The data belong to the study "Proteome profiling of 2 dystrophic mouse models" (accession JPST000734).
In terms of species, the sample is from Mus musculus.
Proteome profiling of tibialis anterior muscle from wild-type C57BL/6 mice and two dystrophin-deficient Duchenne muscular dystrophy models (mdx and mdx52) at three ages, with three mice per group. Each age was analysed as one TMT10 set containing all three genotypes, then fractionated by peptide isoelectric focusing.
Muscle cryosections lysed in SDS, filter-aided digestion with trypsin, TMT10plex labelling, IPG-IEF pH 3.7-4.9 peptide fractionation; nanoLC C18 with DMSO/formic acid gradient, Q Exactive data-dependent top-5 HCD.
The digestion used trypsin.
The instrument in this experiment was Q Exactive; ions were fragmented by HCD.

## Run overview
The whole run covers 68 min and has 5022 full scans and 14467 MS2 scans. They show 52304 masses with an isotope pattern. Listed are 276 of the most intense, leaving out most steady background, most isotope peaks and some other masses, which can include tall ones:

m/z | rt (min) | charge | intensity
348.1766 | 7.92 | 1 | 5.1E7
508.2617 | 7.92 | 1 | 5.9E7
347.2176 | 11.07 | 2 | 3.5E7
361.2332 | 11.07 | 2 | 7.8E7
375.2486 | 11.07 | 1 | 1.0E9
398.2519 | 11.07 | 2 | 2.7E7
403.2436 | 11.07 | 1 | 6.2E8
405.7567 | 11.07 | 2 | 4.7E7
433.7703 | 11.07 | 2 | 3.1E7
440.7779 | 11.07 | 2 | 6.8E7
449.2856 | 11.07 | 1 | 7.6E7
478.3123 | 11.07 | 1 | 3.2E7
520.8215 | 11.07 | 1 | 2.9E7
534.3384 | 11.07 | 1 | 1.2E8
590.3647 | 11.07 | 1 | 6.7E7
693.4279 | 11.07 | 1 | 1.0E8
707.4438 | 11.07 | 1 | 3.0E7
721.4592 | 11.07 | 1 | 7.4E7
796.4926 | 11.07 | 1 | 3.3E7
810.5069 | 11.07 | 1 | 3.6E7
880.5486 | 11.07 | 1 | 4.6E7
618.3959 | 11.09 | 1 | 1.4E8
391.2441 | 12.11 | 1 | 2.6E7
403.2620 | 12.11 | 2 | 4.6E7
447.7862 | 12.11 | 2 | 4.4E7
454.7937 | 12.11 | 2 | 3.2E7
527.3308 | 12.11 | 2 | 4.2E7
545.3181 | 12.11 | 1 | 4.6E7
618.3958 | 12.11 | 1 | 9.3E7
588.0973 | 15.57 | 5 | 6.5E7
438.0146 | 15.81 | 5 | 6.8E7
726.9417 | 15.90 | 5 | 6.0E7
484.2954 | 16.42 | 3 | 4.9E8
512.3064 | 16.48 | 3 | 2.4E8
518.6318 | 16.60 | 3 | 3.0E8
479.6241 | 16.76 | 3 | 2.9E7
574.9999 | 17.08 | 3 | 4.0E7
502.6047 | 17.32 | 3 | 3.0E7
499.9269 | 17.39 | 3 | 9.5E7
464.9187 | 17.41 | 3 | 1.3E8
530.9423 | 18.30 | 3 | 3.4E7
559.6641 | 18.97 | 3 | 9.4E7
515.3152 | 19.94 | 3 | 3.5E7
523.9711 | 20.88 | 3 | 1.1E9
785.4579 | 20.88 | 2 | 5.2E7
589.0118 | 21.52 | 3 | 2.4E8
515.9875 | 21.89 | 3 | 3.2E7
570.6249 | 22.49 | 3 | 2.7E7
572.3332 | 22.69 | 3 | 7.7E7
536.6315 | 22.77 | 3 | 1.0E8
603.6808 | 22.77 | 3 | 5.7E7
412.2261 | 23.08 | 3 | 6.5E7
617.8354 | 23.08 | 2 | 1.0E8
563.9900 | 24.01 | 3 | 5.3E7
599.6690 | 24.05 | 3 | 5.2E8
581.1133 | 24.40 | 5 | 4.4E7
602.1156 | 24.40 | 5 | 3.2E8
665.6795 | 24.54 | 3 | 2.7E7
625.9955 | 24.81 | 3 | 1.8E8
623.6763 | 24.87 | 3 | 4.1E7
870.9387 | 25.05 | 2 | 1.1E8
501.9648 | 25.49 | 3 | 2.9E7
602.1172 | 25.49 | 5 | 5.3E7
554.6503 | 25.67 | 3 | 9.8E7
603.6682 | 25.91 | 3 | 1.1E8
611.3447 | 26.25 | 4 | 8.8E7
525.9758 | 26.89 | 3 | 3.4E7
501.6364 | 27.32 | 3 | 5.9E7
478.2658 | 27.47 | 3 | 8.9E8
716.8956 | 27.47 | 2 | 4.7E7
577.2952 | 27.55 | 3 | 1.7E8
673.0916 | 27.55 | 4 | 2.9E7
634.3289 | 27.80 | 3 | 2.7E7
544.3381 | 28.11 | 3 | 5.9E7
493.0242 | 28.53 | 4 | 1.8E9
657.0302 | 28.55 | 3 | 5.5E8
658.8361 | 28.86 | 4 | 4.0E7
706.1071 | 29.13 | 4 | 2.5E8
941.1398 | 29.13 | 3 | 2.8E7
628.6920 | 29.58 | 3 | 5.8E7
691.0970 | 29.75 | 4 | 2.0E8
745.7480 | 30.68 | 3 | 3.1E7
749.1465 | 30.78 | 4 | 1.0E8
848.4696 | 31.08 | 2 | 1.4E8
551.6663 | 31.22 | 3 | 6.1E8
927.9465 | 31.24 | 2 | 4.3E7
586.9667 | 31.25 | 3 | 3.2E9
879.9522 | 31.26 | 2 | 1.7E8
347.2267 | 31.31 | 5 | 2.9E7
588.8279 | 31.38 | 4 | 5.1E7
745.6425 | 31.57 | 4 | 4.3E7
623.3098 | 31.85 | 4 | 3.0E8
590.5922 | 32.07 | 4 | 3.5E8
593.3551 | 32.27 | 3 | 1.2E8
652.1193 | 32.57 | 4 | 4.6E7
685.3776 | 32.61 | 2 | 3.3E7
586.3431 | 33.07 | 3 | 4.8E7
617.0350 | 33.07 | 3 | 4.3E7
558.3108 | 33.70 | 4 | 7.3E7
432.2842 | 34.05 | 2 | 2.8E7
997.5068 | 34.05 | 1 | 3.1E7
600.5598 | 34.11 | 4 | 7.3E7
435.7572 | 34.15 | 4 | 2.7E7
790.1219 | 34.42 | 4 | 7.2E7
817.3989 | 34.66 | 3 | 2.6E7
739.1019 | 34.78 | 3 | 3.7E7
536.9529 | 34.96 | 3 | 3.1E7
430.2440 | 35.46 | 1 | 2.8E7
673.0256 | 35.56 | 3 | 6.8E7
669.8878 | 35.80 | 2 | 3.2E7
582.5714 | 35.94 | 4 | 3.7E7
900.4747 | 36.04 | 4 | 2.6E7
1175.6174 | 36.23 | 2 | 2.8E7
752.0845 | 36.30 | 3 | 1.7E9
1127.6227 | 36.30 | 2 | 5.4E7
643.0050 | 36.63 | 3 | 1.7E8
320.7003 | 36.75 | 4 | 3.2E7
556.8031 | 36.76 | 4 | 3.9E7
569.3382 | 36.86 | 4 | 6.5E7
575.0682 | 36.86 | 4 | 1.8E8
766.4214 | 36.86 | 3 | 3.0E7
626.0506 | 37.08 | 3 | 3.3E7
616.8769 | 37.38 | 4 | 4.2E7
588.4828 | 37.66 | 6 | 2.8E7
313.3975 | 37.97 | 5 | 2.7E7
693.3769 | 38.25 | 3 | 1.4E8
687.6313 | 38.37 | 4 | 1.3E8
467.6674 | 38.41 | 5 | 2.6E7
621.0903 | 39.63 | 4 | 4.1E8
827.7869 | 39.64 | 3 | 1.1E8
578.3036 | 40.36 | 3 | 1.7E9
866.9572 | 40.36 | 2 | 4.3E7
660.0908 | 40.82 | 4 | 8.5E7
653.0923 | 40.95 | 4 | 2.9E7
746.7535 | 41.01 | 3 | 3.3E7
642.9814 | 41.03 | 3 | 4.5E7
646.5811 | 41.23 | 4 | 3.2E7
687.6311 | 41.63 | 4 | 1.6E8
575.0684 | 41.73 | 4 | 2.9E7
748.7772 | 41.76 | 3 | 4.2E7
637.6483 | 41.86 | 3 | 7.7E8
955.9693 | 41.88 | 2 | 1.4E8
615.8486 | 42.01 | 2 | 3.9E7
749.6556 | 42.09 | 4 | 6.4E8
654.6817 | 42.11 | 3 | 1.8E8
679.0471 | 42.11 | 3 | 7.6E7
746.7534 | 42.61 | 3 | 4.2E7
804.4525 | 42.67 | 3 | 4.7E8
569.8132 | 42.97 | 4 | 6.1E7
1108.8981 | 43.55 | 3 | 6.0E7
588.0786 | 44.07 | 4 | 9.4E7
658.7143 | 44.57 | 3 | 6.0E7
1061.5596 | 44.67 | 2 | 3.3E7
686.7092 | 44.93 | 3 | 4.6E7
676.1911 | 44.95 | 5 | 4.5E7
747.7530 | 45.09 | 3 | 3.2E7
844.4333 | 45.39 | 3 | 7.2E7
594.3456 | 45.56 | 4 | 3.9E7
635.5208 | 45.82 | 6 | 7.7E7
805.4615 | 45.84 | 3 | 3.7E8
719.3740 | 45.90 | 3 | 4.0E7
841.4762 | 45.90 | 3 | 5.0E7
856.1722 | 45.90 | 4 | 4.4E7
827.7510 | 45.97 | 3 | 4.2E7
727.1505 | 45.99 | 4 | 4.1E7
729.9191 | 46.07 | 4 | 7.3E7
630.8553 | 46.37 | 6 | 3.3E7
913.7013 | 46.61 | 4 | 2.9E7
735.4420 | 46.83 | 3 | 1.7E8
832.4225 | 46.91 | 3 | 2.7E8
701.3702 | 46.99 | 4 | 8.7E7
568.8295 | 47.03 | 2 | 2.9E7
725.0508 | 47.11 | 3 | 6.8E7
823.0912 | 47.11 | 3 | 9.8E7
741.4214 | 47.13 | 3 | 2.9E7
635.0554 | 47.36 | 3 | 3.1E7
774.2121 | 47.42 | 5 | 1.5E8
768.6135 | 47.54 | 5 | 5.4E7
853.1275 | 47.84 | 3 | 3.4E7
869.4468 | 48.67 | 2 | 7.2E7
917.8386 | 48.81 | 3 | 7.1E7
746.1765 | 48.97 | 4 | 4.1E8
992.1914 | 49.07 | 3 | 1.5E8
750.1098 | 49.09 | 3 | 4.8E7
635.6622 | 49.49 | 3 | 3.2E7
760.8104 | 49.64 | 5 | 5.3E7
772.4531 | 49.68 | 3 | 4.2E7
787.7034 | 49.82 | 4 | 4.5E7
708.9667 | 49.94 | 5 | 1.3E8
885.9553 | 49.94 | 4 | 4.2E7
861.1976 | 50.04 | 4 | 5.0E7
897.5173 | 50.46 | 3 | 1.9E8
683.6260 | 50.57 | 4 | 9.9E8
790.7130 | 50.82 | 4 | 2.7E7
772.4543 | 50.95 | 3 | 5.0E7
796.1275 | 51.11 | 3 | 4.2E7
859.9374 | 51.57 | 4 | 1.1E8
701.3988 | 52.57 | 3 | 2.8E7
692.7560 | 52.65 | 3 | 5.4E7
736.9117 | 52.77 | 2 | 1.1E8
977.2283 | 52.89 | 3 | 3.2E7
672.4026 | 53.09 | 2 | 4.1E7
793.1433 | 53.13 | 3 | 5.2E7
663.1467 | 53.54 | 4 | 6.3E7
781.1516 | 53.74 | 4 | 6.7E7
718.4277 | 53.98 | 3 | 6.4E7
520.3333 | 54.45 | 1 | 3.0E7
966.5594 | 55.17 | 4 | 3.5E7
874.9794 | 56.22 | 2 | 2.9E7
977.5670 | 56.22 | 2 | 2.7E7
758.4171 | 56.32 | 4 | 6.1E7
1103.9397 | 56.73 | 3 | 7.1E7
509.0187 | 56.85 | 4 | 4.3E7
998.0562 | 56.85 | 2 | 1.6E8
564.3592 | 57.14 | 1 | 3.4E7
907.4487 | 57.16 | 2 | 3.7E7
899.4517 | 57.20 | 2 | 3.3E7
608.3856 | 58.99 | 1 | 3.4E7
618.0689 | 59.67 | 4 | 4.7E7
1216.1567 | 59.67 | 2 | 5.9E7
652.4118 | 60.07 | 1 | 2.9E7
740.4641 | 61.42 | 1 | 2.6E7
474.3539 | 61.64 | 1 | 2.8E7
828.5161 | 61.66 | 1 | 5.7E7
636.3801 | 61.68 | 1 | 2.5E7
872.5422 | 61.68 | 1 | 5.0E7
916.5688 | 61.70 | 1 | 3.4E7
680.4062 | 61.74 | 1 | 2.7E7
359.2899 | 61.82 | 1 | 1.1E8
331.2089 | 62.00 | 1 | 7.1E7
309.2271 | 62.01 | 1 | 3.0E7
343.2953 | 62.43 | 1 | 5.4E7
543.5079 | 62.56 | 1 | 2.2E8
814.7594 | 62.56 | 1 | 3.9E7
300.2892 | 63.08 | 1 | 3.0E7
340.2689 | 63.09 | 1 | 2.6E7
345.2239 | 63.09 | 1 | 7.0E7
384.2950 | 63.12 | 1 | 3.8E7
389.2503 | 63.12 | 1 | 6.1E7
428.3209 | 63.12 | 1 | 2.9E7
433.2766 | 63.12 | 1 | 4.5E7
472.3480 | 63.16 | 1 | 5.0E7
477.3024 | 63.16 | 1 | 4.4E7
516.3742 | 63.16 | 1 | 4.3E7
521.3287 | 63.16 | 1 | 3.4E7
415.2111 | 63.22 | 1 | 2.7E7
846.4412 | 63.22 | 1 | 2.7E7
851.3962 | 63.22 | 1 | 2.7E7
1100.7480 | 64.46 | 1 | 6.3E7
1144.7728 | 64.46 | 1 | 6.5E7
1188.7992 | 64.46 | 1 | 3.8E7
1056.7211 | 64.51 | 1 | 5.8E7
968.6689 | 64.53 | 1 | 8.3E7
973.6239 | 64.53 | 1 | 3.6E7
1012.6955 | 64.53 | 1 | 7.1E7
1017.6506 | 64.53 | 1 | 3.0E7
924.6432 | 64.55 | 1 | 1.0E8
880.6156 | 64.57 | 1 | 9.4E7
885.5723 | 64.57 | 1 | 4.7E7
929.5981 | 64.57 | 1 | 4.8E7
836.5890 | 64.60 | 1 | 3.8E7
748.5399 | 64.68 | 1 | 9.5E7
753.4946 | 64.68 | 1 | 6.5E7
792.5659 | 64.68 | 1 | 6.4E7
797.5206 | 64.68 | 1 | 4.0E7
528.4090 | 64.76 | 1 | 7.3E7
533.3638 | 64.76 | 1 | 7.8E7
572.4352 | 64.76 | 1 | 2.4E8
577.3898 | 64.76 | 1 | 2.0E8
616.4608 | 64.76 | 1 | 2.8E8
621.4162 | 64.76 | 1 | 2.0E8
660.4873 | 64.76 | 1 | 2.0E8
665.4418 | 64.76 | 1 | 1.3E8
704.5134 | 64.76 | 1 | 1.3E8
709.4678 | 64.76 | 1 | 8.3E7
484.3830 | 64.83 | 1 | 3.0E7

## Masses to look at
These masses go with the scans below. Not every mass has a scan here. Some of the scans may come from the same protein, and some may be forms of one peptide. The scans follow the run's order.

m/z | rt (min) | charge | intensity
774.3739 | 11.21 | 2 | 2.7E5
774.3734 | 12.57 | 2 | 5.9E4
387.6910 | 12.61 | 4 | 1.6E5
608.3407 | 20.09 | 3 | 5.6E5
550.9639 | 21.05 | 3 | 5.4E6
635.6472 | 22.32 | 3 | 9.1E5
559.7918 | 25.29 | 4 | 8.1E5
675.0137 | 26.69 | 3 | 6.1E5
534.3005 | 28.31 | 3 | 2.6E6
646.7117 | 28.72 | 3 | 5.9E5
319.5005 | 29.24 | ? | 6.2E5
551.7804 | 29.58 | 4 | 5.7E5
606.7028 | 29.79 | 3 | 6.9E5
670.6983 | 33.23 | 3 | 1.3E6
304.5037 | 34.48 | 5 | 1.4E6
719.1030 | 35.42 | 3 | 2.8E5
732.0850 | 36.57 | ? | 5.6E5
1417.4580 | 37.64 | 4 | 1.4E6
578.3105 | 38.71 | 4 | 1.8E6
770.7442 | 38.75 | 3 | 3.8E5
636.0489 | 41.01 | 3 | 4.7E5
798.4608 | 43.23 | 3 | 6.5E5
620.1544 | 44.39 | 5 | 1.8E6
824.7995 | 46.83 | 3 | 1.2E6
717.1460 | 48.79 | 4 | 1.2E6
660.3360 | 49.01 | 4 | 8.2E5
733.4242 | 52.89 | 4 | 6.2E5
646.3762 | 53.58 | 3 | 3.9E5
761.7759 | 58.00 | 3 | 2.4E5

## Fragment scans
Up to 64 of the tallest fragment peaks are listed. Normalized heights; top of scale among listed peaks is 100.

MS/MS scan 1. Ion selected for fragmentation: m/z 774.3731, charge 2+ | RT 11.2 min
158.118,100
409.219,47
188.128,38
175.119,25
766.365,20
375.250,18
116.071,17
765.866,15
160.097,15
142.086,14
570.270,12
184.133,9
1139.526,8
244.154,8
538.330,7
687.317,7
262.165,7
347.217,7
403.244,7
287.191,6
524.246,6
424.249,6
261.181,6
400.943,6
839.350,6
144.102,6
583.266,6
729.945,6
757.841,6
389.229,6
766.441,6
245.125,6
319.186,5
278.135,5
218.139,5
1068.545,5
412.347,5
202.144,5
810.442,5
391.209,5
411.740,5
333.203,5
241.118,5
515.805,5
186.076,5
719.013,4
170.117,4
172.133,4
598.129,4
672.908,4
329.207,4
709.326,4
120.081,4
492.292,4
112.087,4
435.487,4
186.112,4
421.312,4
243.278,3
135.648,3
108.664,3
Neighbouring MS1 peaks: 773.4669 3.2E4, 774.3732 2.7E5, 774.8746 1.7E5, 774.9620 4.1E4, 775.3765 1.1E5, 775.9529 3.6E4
Interpretation: (tmt)-GHREEGEDFSR
Certainty: secure, 98%
Ion assignments: y1 = 175.119 | y3 = 409.219 | y4 = 524.246 | y7 = 839.350 | b1 = 287.191 | b2 = 424.249 | b8 = 1139.526 | b8++ = 570.270 | b10++ = 687.317 | y2-NH3 = 245.125 | y3-H2O = 391.209 | precursor-NH3++ = 765.866 | R-NH3 immonium = 112.087 | F immonium = 120.081 | precursor-NH3++ M+1 = 766.365

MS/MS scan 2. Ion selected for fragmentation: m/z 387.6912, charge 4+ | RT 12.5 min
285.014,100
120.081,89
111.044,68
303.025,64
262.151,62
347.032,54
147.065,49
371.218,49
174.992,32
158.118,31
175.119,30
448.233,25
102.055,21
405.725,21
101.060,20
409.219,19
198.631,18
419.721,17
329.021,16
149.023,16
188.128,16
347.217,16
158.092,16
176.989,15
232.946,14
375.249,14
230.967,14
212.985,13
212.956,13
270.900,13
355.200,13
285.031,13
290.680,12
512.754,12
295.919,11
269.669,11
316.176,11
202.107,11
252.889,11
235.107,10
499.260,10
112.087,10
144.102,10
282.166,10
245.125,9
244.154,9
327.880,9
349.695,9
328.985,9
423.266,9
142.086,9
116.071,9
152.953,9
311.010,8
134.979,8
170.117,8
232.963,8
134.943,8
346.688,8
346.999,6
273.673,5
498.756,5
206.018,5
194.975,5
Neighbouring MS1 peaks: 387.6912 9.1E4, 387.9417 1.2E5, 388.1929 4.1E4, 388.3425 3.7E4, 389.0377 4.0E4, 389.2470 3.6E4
Interpretation: (tmt)-GHREEGEDFSR
Certainty: secure, 99%
Ion assignments: y1 = 175.119 | y2 = 262.151 | y3 = 409.219 | b3++ = 290.680 | b4++ = 355.200 | b5++ = 419.721 | b6++ = 448.233 | b7++ = 512.754 | y1-NH3 = 158.092 | y2-NH3 = 245.125 | b3-NH3++ = 282.166 | b4-NH3++ = 346.688 | E immonium = 102.055 | R-NH3 immonium = 112.087 | F immonium = 120.081

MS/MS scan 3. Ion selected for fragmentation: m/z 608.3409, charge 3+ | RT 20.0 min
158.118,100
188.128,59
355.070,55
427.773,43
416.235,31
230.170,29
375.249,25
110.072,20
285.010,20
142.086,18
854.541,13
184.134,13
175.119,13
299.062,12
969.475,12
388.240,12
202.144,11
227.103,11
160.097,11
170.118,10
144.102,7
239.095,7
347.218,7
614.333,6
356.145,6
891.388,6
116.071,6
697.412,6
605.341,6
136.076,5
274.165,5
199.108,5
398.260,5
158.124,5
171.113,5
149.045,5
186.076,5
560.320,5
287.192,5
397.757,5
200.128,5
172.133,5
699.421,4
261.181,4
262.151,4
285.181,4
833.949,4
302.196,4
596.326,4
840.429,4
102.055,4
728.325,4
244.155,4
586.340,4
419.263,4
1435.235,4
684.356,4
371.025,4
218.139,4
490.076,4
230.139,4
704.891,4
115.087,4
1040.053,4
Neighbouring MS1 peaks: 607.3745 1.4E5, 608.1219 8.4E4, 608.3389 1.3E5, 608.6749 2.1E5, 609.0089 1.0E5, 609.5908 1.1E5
Interpretation: (tmt)-GEPTPEEPPK(tmt)QR
Certainty: secure, 99%
Ion assignments: y1 = 175.119 | y5 = 854.541 | y5++ = 427.773 | y8++ = 605.341 | b1 = 287.192 | b2 = 416.235 | b4 = 614.333 | b6 = 840.429 | b7 = 969.475 | y5-NH3++ = 419.263 | b4-H2O = 596.326 | a2 = 388.240 | a4 = 586.340 | internal-PEE = 356.145 | E immonium = 102.055 | intact tag = 230.170

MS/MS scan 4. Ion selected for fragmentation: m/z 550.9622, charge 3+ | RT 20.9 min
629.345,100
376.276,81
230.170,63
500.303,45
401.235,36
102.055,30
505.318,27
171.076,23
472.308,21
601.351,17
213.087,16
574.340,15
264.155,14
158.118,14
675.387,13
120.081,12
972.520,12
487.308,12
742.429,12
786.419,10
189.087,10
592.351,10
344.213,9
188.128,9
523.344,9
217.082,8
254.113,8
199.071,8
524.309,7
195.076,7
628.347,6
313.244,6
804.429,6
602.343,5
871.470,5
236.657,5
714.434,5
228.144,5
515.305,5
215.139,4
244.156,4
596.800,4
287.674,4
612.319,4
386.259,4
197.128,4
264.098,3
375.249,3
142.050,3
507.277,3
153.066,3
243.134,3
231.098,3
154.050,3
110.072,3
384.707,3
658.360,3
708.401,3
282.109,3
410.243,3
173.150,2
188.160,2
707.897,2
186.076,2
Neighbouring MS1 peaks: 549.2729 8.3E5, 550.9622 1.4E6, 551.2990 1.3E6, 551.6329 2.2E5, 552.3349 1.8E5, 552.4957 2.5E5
Interpretation: unknown

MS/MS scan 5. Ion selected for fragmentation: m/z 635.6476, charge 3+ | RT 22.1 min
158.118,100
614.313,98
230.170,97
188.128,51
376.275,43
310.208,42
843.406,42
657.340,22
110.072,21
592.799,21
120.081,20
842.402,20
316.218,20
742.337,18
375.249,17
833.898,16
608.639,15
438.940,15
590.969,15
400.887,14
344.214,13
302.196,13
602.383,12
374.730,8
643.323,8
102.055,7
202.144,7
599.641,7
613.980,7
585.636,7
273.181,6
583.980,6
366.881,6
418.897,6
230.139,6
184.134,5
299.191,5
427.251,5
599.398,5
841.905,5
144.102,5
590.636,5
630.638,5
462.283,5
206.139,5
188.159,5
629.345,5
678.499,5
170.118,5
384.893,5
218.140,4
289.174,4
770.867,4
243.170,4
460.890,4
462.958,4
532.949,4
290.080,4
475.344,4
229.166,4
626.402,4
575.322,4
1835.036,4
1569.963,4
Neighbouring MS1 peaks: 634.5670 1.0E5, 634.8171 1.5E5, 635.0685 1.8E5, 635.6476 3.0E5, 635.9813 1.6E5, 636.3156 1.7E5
Interpretation: (tmt)-NM(ox)ETFC(cam)EESRK(tmt)
Certainty: secure, 99%
Ion assignments: y1 = 376.275 | y3++ = 310.208 | y4++ = 374.730 | y7++ = 592.799 | y8++ = 643.323 | b1 = 344.214 | y3-NH3 = 602.383 | b2-CH4SO = 427.251 | b4-CH4SO = 657.340 | a1 = 316.218 | precursor-CH4SO+++ = 614.313 | E immonium = 102.055 | F immonium = 120.081 | intact tag = 230.170

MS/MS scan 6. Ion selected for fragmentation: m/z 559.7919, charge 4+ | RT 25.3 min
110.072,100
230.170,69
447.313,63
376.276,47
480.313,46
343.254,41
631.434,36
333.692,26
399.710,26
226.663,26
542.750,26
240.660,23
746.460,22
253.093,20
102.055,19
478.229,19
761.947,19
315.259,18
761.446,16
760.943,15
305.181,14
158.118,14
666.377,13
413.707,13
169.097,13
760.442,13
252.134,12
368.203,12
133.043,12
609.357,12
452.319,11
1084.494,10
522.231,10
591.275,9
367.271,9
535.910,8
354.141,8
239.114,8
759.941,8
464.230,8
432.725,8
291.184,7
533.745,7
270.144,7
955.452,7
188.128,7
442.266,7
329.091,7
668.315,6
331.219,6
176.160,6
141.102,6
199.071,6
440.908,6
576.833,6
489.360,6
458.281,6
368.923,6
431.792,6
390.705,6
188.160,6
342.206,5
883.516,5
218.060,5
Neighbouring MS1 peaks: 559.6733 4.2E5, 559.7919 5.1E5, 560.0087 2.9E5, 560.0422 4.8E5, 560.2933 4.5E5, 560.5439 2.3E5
Interpretation: (tmt)-IHEGC(cam)EEPATHN(deam)ALAK(tmt)
Certainty: secure, 99%
Ion assignments: y1 = 376.276 | y2 = 447.313 | y4 = 631.434 | y5 = 746.460 | y6 = 883.516 | y6++ = 442.266 | y9++ = 576.833 | b1 = 343.254 | b2 = 480.313 | b2++ = 240.660 | b3 = 609.357 | b3++ = 305.181 | b4 = 666.377 | b4++ = 333.692 | b5++ = 413.707 | b6 = 955.452 | b6++ = 478.229 | b7 = 1084.494 | b7++ = 542.750 | b8++ = 591.275 | b12+++ = 535.910 | b7-H2O++ = 533.745 | b10-H2O++ = 668.315 | a1 = 315.259 | a2 = 452.319 | internal-PA-CO = 141.102 | internal-PA = 169.097 | internal-GC(cam) = 218.060 | internal-TH = 239.114 | internal-PAT-H2O = 252.134 | internal-HN(deam) = 253.093 | internal-PAT = 270.144 | internal-THN(deam) = 354.141 | internal-PATHN(deam) = 522.231 | E immonium = 102.055 | H immonium = 110.072 | C(cam) immonium = 133.043 | intact tag = 230.170

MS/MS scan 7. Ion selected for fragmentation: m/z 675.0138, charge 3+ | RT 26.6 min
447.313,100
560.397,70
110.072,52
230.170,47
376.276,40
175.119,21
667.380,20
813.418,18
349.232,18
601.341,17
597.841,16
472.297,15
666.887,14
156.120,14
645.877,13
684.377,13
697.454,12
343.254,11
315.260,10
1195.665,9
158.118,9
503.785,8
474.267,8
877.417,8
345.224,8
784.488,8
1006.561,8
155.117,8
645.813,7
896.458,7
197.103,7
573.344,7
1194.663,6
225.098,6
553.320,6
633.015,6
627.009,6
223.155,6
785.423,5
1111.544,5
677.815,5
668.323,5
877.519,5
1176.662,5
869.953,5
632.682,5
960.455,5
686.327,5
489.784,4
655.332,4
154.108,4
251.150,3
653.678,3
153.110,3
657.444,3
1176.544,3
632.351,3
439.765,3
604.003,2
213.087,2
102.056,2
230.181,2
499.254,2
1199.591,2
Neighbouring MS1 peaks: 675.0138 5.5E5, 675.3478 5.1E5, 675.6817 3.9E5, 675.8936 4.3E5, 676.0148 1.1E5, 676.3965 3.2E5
Interpretation: (tmt)-IEEM(ox)EM(ox)TNSHLAK(tmt)
Certainty: secure, 99%
Ion assignments: y1 = 376.276 | y2 = 447.313 | y3 = 560.397 | y4 = 697.454 | y4++ = 349.232 | y5 = 784.488 | b1 = 343.254 | b2 = 472.297 | b3 = 601.341 | b5 = 877.417 | b4-CH4SO = 684.377 | b5-CH4SO = 813.418 | b6-CH4SO = 960.455 | a1 = 315.260 | a3 = 573.344 | precursor-CH4SO+++ = 653.678 | internal-SH-CO = 197.103 | internal-HL-CO = 223.155 | internal-SH = 225.098 | internal-HL = 251.150 | E immonium = 102.056 | H immonium = 110.072 | intact tag = 230.170

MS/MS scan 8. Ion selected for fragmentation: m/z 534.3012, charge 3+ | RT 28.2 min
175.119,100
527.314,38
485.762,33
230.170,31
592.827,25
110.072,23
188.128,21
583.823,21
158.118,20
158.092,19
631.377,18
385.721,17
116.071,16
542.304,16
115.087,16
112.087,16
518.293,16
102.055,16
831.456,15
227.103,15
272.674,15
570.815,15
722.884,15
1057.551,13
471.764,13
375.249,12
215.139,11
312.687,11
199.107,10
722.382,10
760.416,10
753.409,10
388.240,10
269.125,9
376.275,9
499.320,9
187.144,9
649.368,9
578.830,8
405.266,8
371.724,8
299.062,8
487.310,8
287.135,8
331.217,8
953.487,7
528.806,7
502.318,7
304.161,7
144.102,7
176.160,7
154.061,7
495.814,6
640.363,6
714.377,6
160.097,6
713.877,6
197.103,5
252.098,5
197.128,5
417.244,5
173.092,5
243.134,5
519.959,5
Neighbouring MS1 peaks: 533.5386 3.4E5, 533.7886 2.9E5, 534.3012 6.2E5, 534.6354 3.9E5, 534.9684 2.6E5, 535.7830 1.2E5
Interpretation: (tmt)-TGRPEAELTLER
Certainty: secure, 99%
Ion assignments: y1 = 175.119 | y2 = 304.161 | y3 = 417.244 | y4 = 518.293 | y5 = 631.377 | y6 = 760.416 | y7 = 831.456 | y9 = 1057.551 | b1 = 331.217 | b2 = 388.240 | b3++ = 272.674 | b5++ = 385.721 | b7++ = 485.762 | b8++ = 542.304 | b9++ = 592.827 | b10++ = 649.368 | y1-NH3 = 158.092 | y2-NH3 = 287.135 | b3-NH3 = 527.314 | b4-NH3++ = 312.687 | b5-NH3 = 753.409 | b7-NH3 = 953.487 | b9-H2O++ = 583.823 | b10-H2O++ = 640.363 | internal-LT-CO = 187.144 | internal-LT-H2O = 197.128 | internal-PE-CO = 199.107 | internal-LT = 215.139 | internal-PE = 227.103 | internal-EL = 243.134 | E immonium = 102.055 | R-NH3 immonium = 112.087 | intact tag = 230.170

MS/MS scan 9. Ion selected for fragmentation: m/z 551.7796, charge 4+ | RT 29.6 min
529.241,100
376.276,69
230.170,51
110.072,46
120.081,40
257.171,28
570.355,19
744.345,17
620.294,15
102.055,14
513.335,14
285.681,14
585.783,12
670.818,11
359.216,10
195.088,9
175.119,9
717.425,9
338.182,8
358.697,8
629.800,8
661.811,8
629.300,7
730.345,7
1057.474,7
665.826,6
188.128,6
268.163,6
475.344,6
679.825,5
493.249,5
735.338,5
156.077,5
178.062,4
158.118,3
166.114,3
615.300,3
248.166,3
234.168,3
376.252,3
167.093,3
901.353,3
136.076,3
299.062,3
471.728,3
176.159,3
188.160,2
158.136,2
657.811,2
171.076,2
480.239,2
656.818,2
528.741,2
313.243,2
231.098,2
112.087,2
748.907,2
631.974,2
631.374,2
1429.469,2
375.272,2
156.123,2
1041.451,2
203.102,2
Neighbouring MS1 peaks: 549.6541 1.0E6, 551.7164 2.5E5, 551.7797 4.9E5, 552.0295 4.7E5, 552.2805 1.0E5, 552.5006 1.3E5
Interpretation: (tmt)-ASRGDD(-h2o)EDISTEFGHK(tmt)
Certainty: favoured, 65%
Alternative assignments: (tmt)-ASRGDDE(-h2o)DISTEFGHK(tmt) - outside chance, 10%; (tmt)-ASRGD(-h2o)DEDISTEFGHK(tmt) - outside chance, 5%; (tmt)-ASRGDDED(-h2o)ISTEFGHK(tmt) - outside chance, 5%
Ion assignments (first sequence): y1 = 376.276 | y2 = 513.335 | y2++ = 257.171 | y3 = 570.355 | y3++ = 285.681 | y4 = 717.425 | y4++ = 359.216 | b5++ = 358.697 | b7++ = 471.728 | b8 = 1057.474 | b8++ = 529.241 | b9++ = 585.783 | b10++ = 629.300 | b11++ = 679.825 | b12++ = 744.345 | b10-H2O++ = 620.294 | b11-H2O++ = 670.818 | b12-H2O++ = 735.338 | internal-GH-CO = 167.093 | internal-GH = 195.088 | internal-TE-CO = 203.102 | internal-TE = 231.098 | E immonium = 102.055 | H immonium = 110.072 | R-NH3 immonium = 112.087 | F immonium = 120.081 | intact tag = 230.170 | b10++ M+1 = 629.800

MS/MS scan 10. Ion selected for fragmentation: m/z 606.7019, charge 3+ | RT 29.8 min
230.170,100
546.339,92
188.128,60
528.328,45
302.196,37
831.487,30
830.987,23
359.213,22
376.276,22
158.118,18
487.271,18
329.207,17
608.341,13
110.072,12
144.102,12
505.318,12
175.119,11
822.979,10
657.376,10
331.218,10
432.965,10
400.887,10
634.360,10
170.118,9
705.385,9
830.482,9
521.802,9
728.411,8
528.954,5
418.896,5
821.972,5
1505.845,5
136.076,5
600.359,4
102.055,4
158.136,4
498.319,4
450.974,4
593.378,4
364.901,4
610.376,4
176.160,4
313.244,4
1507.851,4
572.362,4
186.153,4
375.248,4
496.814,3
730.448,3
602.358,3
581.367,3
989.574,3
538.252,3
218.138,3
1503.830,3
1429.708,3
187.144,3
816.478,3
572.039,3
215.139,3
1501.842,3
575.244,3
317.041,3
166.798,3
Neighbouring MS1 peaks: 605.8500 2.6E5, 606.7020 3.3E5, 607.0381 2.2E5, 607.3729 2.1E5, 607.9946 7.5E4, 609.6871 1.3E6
Interpretation: (tmt)-EQLGAVK(tmt)EEK(tmt)
Certainty: secure, 99%
Ion assignments: y1 = 376.276 | y2 = 505.318 | y3 = 634.360 | y6++ = 581.367 | y9++ = 730.448 | b1 = 359.213 | b2 = 487.271 | b3 = 600.359 | b4 = 657.376 | b5 = 728.411 | a1 = 331.218 | a3 = 572.362 | E immonium = 102.055 | intact tag = 230.170

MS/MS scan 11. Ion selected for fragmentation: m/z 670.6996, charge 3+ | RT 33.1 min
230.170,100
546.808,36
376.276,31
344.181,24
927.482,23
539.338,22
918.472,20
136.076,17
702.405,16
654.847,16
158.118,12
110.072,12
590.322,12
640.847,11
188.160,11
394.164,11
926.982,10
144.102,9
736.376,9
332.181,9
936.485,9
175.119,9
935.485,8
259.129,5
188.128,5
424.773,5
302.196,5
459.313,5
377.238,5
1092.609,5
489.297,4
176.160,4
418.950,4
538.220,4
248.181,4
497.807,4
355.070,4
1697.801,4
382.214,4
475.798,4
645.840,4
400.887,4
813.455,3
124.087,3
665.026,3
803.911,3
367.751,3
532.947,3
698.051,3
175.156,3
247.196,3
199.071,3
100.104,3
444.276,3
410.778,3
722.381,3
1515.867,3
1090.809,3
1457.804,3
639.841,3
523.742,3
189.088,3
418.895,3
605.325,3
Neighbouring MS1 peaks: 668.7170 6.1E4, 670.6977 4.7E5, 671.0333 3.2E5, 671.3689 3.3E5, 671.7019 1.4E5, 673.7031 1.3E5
Interpretation: (tmt)-FK(tmt)NEDSEYYK(tmt)
Certainty: secure, 99%
Ion assignments: y1 = 376.276 | y2 = 539.338 | y3 = 702.405 | y5 = 918.472 | b1 = 377.238 | b2++ = 367.751 | b3++ = 424.773 | b4++ = 489.297 | b5 = 1092.609 | b5++ = 546.808 | b6++ = 590.322 | b7++ = 654.847 | b8++ = 736.376 | b7-H2O++ = 645.840 | precursor-NH3+++ = 665.026 | Y immonium = 136.076 | intact tag = 230.170

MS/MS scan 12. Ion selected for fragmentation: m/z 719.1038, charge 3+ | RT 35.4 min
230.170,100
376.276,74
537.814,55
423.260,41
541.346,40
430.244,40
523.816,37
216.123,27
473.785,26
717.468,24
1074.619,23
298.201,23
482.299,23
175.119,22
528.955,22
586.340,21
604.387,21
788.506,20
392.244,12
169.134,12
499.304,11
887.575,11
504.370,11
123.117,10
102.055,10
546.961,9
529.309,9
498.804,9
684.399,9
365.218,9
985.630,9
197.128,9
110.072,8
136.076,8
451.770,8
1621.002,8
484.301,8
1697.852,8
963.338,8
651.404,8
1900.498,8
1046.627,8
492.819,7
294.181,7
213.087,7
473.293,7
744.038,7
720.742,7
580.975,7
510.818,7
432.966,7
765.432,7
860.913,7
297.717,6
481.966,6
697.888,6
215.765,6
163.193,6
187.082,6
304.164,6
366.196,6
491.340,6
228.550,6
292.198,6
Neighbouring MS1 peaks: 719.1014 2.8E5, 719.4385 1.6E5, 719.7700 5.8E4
Interpretation: (tmt)-K(tmt)EETQPPVALK(succ)K(tmt)
Certainty: probable, 90%
Ion assignments: y1 = 376.276 | y2 = 604.387 | y3 = 717.468 | y4 = 788.506 | y5 = 887.575 | y6++ = 492.819 | y7++ = 541.346 | b3++ = 423.260 | b4++ = 473.785 | b5 = 1074.619 | b5++ = 537.814 | b6++ = 586.340 | b8++ = 684.399 | y2-NH3++ = 294.181 | y6-NH3++ = 484.301 | a5 = 1046.627 | internal-PPVA = 365.218 | E immonium = 102.055 | intact tag = 230.170

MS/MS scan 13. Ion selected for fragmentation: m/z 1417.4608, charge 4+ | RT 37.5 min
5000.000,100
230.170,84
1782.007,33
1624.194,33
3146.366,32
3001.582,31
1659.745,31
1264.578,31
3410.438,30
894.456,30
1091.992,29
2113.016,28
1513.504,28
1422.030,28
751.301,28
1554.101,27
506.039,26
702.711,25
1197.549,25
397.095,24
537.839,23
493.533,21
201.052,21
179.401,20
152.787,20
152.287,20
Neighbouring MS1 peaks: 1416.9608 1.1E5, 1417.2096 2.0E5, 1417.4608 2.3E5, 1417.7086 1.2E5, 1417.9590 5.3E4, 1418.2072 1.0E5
Interpretation: unknown

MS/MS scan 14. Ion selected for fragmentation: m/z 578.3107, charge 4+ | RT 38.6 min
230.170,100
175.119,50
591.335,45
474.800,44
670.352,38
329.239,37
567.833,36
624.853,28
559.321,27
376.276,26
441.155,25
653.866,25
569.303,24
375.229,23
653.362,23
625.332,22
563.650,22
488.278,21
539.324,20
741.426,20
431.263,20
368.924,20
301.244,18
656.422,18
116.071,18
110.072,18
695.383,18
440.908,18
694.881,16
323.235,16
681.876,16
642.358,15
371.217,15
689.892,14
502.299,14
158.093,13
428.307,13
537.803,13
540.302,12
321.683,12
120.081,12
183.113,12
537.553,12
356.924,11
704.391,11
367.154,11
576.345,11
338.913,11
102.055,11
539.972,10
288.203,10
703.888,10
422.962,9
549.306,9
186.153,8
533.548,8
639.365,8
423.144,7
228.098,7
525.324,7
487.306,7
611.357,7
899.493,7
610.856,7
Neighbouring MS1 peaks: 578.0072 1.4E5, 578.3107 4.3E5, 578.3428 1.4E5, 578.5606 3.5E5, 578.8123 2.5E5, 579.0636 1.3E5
Interpretation: (tmt)-VFDK(tmt)EGN(deam)GK(succ)VMGAELR isolated at M+1
Certainty: probable, 85%
Alternative assignments: (tmt)-VFDK(tmt)EGNGK(succ)VMGAELR isolated at M+2 - outside chance, 5%
Ion assignments (first sequence): y1 = 175.119 | y2 = 288.203 | y4 = 488.278 | b1 = 329.239 | b3 = 591.335 | b4++ = 474.800 | b5++ = 539.324 | b6++ = 567.833 | y1-NH3 = 158.093 | b6-NH3++ = 559.321 | a1 = 301.244 | E immonium = 102.055 | F immonium = 120.081 | intact tag = 230.170

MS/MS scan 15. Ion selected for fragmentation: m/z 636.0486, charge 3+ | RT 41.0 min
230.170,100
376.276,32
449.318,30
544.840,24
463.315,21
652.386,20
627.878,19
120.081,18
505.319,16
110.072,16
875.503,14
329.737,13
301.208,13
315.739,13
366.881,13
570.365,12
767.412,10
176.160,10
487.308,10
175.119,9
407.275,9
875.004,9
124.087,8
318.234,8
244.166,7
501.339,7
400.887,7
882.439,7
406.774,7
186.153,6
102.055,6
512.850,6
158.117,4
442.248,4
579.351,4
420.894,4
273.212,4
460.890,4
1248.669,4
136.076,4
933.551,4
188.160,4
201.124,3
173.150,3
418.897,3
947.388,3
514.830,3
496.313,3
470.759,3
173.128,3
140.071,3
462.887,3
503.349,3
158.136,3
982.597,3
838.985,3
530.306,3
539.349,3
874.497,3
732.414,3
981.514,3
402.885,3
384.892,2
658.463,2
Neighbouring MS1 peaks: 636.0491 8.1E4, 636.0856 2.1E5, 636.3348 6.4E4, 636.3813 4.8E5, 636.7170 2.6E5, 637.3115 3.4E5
Interpretation: (tmt)-AK(tmt)PGLVDDFEK(tmt)
Certainty: secure, 99%
Ion assignments: y1 = 376.276 | y2 = 505.319 | y3 = 652.386 | y4 = 767.412 | y5 = 882.439 | y6 = 981.514 | y9 = 1248.669 | b1 = 301.208 | b2 = 658.463 | b2++ = 329.737 | b4++ = 406.774 | b5++ = 463.315 | b6++ = 512.850 | b7++ = 570.365 | b8++ = 627.878 | y2-H2O = 487.308 | a1 = 273.212 | E immonium = 102.055 | F immonium = 120.081 | intact tag = 230.170

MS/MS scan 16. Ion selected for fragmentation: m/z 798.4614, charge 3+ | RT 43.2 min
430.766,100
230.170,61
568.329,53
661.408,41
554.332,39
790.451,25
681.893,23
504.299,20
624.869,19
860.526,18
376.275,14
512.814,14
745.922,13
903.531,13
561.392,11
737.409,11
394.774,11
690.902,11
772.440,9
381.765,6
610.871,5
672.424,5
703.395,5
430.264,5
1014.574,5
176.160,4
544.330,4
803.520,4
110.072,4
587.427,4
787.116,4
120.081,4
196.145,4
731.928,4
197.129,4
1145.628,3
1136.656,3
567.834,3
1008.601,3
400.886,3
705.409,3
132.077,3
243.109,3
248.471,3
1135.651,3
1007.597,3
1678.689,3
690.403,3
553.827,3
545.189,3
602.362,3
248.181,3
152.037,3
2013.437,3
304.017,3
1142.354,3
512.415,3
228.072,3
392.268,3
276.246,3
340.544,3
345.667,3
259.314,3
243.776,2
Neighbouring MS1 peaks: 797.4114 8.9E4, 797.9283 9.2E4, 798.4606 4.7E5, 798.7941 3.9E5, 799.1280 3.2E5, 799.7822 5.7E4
Interpretation: (tmt)-K(tmt)GTDFQLNQLEGK(succ)K(tmt)
Certainty: probable, 90%
Ion assignments: y1 = 376.275 | y3 = 661.408 | y4 = 790.451 | y5 = 903.531 | y7 = 1145.628 | b1 = 587.427 | b4 = 860.526 | b4++ = 430.766 | b5 = 1007.597 | b5++ = 504.299 | b6 = 1135.651 | b6++ = 568.329 | b7++ = 624.869 | b8++ = 681.893 | b9++ = 745.922 | y4-H2O = 772.440 | y6-NH3 = 1014.574 | b9-NH3++ = 737.409 | internal-NQ = 243.109 | F immonium = 120.081 | intact tag = 230.170 | b5 M+1 = 1008.601 | b6 M+1 = 1136.656

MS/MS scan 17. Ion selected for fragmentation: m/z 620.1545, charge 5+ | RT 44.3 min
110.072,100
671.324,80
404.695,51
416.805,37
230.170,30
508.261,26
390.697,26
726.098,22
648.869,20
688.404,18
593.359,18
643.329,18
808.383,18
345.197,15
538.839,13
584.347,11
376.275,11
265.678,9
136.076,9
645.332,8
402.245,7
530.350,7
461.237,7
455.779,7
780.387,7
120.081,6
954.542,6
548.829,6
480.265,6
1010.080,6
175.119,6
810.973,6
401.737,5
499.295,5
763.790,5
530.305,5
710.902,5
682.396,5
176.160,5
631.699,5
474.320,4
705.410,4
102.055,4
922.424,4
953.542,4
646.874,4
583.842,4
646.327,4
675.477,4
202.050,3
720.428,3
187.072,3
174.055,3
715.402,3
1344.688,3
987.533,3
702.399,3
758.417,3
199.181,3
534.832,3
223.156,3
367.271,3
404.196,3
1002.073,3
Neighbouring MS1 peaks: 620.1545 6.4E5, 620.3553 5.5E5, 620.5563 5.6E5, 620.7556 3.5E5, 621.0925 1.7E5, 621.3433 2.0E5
Interpretation: (tmt)-DYYHILGIDK(tmt)GATDEDVK(tmt)K(tmt)
Certainty: secure, 99%
Ion assignments: y1 = 376.275 | y2++ = 367.271 | y3++ = 416.805 | y4++ = 474.320 | y5++ = 538.839 | y7++ = 646.874 | y8++ = 682.396 | y9++ = 710.902 | y10+++ = 593.359 | y11+++ = 631.699 | y13+++ = 688.404 | y14+++ = 726.098 | y15+++ = 763.790 | b1 = 345.197 | b2 = 508.261 | b3 = 671.324 | b4 = 808.383 | b4++ = 404.695 | b5++ = 461.237 | y9-NH3++ = 702.399 | a2 = 480.265 | a3 = 643.329 | a4 = 780.387 | E immonium = 102.055 | H immonium = 110.072 | Y immonium = 136.076 | intact tag = 230.170

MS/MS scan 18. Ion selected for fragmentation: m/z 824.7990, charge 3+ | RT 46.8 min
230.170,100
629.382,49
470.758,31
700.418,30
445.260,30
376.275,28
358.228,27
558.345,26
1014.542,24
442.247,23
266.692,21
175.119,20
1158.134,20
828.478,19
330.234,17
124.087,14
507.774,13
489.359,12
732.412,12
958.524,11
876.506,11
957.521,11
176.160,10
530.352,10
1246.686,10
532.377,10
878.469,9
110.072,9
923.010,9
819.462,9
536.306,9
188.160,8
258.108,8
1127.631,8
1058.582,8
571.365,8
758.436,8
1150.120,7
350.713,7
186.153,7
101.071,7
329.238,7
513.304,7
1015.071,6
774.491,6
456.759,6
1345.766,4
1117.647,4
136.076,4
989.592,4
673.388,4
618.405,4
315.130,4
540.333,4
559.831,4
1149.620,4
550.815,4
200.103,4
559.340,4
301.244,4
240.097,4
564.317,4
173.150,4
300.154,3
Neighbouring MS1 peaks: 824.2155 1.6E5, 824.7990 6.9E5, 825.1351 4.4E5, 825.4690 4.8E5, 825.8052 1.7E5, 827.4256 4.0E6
Interpretation: (tmt)-QSLAAQEGLVEQLSQEK(tmt)R
Certainty: secure, 99%
Ion assignments: y1 = 175.119 | y2 = 532.377 | y2++ = 266.692 | y5 = 876.506 | y6 = 989.592 | y7 = 1117.647 | y8 = 1246.686 | y9 = 1345.766 | y9++ = 673.388 | y11++ = 758.436 | b1 = 358.228 | b2 = 445.260 | b3 = 558.345 | b4 = 629.382 | b5 = 700.418 | b6 = 828.478 | b7 = 957.521 | b8 = 1014.542 | b9 = 1127.631 | y7-NH3++ = 550.815 | y13-NH3++ = 878.469 | b3-H2O = 540.333 | a1 = 330.234 | a3 = 530.352 | internal-AQ = 200.103 | internal-QE-H2O = 240.097 | internal-QE = 258.108 | internal-EGL = 300.154 | internal-QEG = 315.130 | Q immonium = 101.071 | intact tag = 230.170 | b7 M+1 = 958.524

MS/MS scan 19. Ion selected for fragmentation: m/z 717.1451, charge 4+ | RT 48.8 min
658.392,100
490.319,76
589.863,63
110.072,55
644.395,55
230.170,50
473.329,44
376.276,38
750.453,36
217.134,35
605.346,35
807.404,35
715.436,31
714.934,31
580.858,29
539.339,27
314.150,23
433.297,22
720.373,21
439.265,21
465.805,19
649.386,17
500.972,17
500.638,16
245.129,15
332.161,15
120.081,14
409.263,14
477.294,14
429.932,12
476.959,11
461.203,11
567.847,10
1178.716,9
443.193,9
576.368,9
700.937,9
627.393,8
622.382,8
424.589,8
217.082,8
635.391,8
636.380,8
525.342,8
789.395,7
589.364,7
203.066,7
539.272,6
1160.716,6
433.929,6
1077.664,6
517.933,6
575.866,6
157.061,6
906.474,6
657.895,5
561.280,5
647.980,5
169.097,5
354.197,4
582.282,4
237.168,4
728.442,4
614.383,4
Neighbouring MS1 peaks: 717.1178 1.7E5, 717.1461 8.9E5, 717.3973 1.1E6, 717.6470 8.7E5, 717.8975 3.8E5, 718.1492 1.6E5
Interpretation: (tmt)-TK(tmt)EIFTHLAPFSEVSDDGGK(tmt)
Certainty: secure, 99%
Ion assignments: y1 = 376.276 | y2 = 433.297 | y3 = 490.319 | y4 = 605.346 | y5 = 720.373 | y6 = 807.404 | y7 = 906.474 | b3++ = 409.263 | b4++ = 465.805 | b5 = 1077.664 | b5++ = 539.339 | b6 = 1178.716 | b6++ = 589.863 | b7++ = 658.392 | b7+++ = 439.265 | b8++ = 714.934 | b8+++ = 476.959 | b9++ = 750.453 | b9+++ = 500.638 | y6-H2O = 789.395 | b6-H2O = 1160.716 | b6-H2O++ = 580.858 | b7-H2O++ = 649.386 | internal-AP = 169.097 | internal-SD = 203.066 | internal-SE = 217.082 | internal-PF-CO = 217.134 | internal-PF = 245.129 | internal-PFS-H2O = 314.150 | internal-PFS = 332.161 | internal-PFSE = 461.203 | H immonium = 110.072 | F immonium = 120.081 | intact tag = 230.170 | b8+++ M+1 = 477.294 | b9+++ M+1 = 500.972 | b8++ M+1 = 715.436

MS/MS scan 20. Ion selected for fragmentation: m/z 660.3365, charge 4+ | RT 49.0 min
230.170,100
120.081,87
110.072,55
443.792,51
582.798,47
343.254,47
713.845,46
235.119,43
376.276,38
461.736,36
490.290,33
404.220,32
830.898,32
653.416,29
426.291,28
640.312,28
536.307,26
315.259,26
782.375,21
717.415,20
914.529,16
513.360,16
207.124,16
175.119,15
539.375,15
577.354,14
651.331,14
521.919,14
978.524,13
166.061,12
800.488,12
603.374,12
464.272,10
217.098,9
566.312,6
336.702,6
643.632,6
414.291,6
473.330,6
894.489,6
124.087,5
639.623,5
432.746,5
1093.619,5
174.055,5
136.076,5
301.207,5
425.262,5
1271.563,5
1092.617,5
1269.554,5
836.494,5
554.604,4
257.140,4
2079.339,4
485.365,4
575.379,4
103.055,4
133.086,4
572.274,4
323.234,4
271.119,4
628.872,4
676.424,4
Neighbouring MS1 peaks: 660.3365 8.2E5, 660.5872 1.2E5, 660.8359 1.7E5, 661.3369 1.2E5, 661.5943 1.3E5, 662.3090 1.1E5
Interpretation: (tmt)-IM(ox)INFNPHFDLEDRDC(cam)K(tmt)
Certainty: secure, 99%
Ion assignments: y1 = 376.276 | y2 = 536.307 | y3 = 651.331 | y4++ = 404.220 | y5++ = 461.736 | y7++ = 582.798 | y8++ = 640.312 | y9++ = 713.845 | y10++ = 782.375 | y10+++ = 521.919 | y11++ = 830.898 | b1 = 343.254 | b2 = 490.290 | b3 = 603.374 | b4 = 717.415 | b6 = 978.524 | b2-CH4SO = 426.291 | b3-CH4SO = 539.375 | b4-CH4SO = 653.416 | b5-CH4SO = 800.488 | b6-CH4SO = 914.529 | a1 = 315.259 | a3 = 575.379 | internal-PH-CO = 207.124 | internal-PH = 235.119 | H immonium = 110.072 | F immonium = 120.081 | intact tag = 230.170

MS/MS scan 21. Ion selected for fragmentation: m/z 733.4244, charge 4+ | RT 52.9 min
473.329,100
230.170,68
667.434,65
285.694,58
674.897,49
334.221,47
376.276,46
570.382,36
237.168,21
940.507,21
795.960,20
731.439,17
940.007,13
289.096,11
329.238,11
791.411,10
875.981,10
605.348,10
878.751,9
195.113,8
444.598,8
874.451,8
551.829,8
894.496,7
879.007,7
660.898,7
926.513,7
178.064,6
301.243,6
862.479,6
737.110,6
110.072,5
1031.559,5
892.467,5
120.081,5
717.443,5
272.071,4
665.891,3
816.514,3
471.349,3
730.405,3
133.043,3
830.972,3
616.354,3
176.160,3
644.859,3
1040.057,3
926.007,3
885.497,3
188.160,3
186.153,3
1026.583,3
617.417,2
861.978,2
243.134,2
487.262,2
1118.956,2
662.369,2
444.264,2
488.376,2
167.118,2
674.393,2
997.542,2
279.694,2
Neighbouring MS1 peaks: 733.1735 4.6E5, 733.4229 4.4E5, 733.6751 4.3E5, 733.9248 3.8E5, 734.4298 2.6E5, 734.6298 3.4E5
Interpretation: (tmt)-VFEGETVK(tmt)LEC(cam)QISAIPPPK(tmt) isolated at M+1
Certainty: secure, 99%
Ion assignments: y1 = 376.276 | y2 = 473.329 | y2++ = 237.168 | y3 = 570.382 | y3++ = 285.694 | y4 = 667.434 | y4++ = 334.221 | b1 = 329.238 | b3 = 605.348 | b4 = 662.369 | b5 = 791.411 | b6 = 892.467 | b8++ = 674.897 | b9++ = 731.439 | b10++ = 795.960 | b11++ = 875.981 | b12++ = 940.007 | b14++ = 1040.057 | b6-H2O = 874.451 | b8-H2O++ = 665.891 | b14-NH3++ = 1031.559 | a1 = 301.243 | internal-PP-CO = 167.118 | internal-PP = 195.113 | internal-LE = 243.134 | internal-C(cam)Q = 289.096 | internal-K(tmt)L = 471.349 | F immonium = 120.081 | C(cam) immonium = 133.043 | intact tag = 230.170 | b12++ M+1 = 940.507

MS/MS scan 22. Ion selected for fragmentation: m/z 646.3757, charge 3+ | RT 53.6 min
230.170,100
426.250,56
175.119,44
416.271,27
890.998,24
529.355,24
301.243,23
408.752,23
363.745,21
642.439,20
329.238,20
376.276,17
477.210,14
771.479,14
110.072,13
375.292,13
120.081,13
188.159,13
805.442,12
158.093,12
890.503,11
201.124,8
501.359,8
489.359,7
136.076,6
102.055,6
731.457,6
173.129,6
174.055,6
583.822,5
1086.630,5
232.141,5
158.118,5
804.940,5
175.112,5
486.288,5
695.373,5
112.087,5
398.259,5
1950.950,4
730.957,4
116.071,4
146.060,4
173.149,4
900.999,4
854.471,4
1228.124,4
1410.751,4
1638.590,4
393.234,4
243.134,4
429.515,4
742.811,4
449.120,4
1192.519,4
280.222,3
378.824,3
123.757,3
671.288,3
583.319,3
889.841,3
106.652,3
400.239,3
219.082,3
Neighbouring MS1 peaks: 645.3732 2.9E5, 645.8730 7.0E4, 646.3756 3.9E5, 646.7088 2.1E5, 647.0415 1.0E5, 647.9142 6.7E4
Interpretation: (tmt)-VSILESLDK(tmt)W(kyn)ER
Certainty: probable, 90%
Ion assignments: y1 = 175.119 | y4++ = 426.250 | y7++ = 583.822 | y11++ = 804.940 | b1 = 329.238 | b2 = 416.271 | b3 = 529.355 | b4 = 642.439 | b5 = 771.479 | b8 = 1086.630 | y1-NH3 = 158.093 | y3-NH3 = 477.210 | b2-H2O = 398.259 | a1 = 301.243 | a3 = 501.359 | E immonium = 102.055 | R-NH3 immonium = 112.087 | intact tag = 230.170

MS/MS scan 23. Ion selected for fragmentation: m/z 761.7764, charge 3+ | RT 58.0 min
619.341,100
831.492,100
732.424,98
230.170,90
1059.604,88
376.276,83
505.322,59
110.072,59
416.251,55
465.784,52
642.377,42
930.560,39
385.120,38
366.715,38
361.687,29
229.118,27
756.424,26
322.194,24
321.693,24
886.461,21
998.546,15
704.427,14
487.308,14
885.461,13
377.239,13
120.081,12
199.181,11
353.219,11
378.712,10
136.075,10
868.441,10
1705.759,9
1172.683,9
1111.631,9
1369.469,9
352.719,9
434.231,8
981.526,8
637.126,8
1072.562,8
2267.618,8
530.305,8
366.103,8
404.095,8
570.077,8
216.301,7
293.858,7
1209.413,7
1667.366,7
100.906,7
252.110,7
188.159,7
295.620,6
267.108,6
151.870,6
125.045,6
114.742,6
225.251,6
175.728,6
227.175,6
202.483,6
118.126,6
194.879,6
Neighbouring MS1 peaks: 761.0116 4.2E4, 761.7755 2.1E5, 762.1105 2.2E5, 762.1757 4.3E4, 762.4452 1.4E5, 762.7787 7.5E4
Interpretation: (tmt)-FQNIVVEILIENHEK(tmt)
Certainty: secure, 99%
Ion assignments: y1 = 376.276 | y2 = 505.322 | y3 = 642.377 | y3++ = 321.693 | y4 = 756.424 | y4++ = 378.712 | y5 = 885.461 | y6 = 998.546 | y7 = 1111.631 | b1 = 377.239 | b3 = 619.341 | b4 = 732.424 | b5 = 831.492 | b6 = 930.560 | b7 = 1059.604 | b8 = 1172.683 | y2-H2O = 487.308 | y5-NH3 = 868.441 | y5-H2O++ = 434.231 | y6-NH3 = 981.526 | a4 = 704.427 | internal-IL-CO = 199.181 | internal-IL = 227.175 | internal-VE = 229.118 | internal-NH = 252.110 | internal-HE = 267.108 | H immonium = 110.072 | F immonium = 120.081 | intact tag = 230.170

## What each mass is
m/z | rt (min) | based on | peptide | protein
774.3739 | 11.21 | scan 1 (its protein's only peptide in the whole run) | (tmt)-GHREEGEDFSR | Hrc (rests on one peptide)
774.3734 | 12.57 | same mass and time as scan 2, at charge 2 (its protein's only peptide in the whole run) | (tmt)-GHREEGEDFSR | Hrc (rests on one peptide)
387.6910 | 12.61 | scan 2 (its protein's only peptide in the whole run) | (tmt)-GHREEGEDFSR | Hrc (rests on one peptide)
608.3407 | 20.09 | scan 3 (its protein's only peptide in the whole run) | (tmt)-GEPTPEEPPK(tmt)QR | Tnfaip3 (rests on one peptide)
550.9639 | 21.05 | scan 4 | unassigned | -
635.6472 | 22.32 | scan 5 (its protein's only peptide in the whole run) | (tmt)-NM(ox)ETFC(cam)EESRK(tmt) | Lars1 (rests on one peptide)
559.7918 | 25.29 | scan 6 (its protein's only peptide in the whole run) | (tmt)-IHEGC(cam)EEPATHN(deam)ALAK(tmt) | Cltc (rests on one peptide)
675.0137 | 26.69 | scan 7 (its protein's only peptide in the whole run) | (tmt)-IEEM(ox)EM(ox)TNSHLAK(tmt) | Lrrfip2 (rests on one peptide)
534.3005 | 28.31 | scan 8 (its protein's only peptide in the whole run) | (tmt)-TGRPEAELTLER | Vars2 (rests on one peptide)
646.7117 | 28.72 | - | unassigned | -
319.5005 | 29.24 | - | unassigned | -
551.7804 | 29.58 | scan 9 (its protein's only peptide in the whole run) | (tmt)-ASRGDD(-h2o)EDISTEFGHK(tmt) (site uncertain) | Hrc (rests on one peptide)
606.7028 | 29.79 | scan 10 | (tmt)-EQLGAVK(tmt)EEK(tmt) | Arhgap10
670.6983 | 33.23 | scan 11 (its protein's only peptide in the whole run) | (tmt)-FK(tmt)NEDSEYYK(tmt) | Casq2 (rests on one peptide)
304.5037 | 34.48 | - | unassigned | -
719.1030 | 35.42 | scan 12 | (tmt)-K(tmt)EETQPPVALK(succ)K(tmt) | Serbp1
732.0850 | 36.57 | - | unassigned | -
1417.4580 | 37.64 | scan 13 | unassigned | -
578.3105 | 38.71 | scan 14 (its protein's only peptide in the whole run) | (tmt)-VFDK(tmt)EGN(deam)GK(succ)VMGAELR isolated at M+1 | Myl6b (rests on one peptide)
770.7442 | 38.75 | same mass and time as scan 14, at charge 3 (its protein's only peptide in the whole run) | (tmt)-VFDK(tmt)EGN(deam)GK(succ)VMGAELR isolated at M+1 | Myl6b (rests on one peptide)
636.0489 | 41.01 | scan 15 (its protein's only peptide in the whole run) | (tmt)-AK(tmt)PGLVDDFEK(tmt) | Atp5pd (rests on one peptide)
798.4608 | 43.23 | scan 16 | (tmt)-K(tmt)GTDFQLNQLEGK(succ)K(tmt) | Tf
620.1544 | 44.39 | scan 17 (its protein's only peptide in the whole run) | (tmt)-DYYHILGIDK(tmt)GATDEDVK(tmt)K(tmt) | Dnajb4 (rests on one peptide)
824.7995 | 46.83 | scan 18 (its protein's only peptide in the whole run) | (tmt)-QSLAAQEGLVEQLSQEK(tmt)R | Pde4dip (rests on one peptide)
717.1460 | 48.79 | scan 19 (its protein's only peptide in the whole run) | (tmt)-TK(tmt)EIFTHLAPFSEVSDDGGK(tmt) | Dennd10 (rests on one peptide)
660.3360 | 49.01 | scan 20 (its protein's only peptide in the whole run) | (tmt)-IM(ox)INFNPHFDLEDRDC(cam)K(tmt) | Nrp1 (rests on one peptide)
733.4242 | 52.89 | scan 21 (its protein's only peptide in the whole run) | (tmt)-VFEGETVK(tmt)LEC(cam)QISAIPPPK(tmt) isolated at M+1 | Myot (rests on one peptide)
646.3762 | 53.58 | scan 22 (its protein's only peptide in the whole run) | (tmt)-VSILESLDK(tmt)W(kyn)ER | Prkar1a (rests on one peptide)
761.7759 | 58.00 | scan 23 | (tmt)-FQNIVVEILIENHEK(tmt) | Arhgap10

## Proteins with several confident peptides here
- Scans 1, 2 and 9: 2 peptides of Histidine rich calcium binding protein (Hrc, G5E8J6). These scans cover residues 72-82 and 465-480 of its 738 residues.
- Scans 10 and 23: 2 peptides of Rho GTPase-activating protein 10 (Arhgap10, Q6Y5D8). These scans cover residues 122-131 and 558-572 of its 786 residues.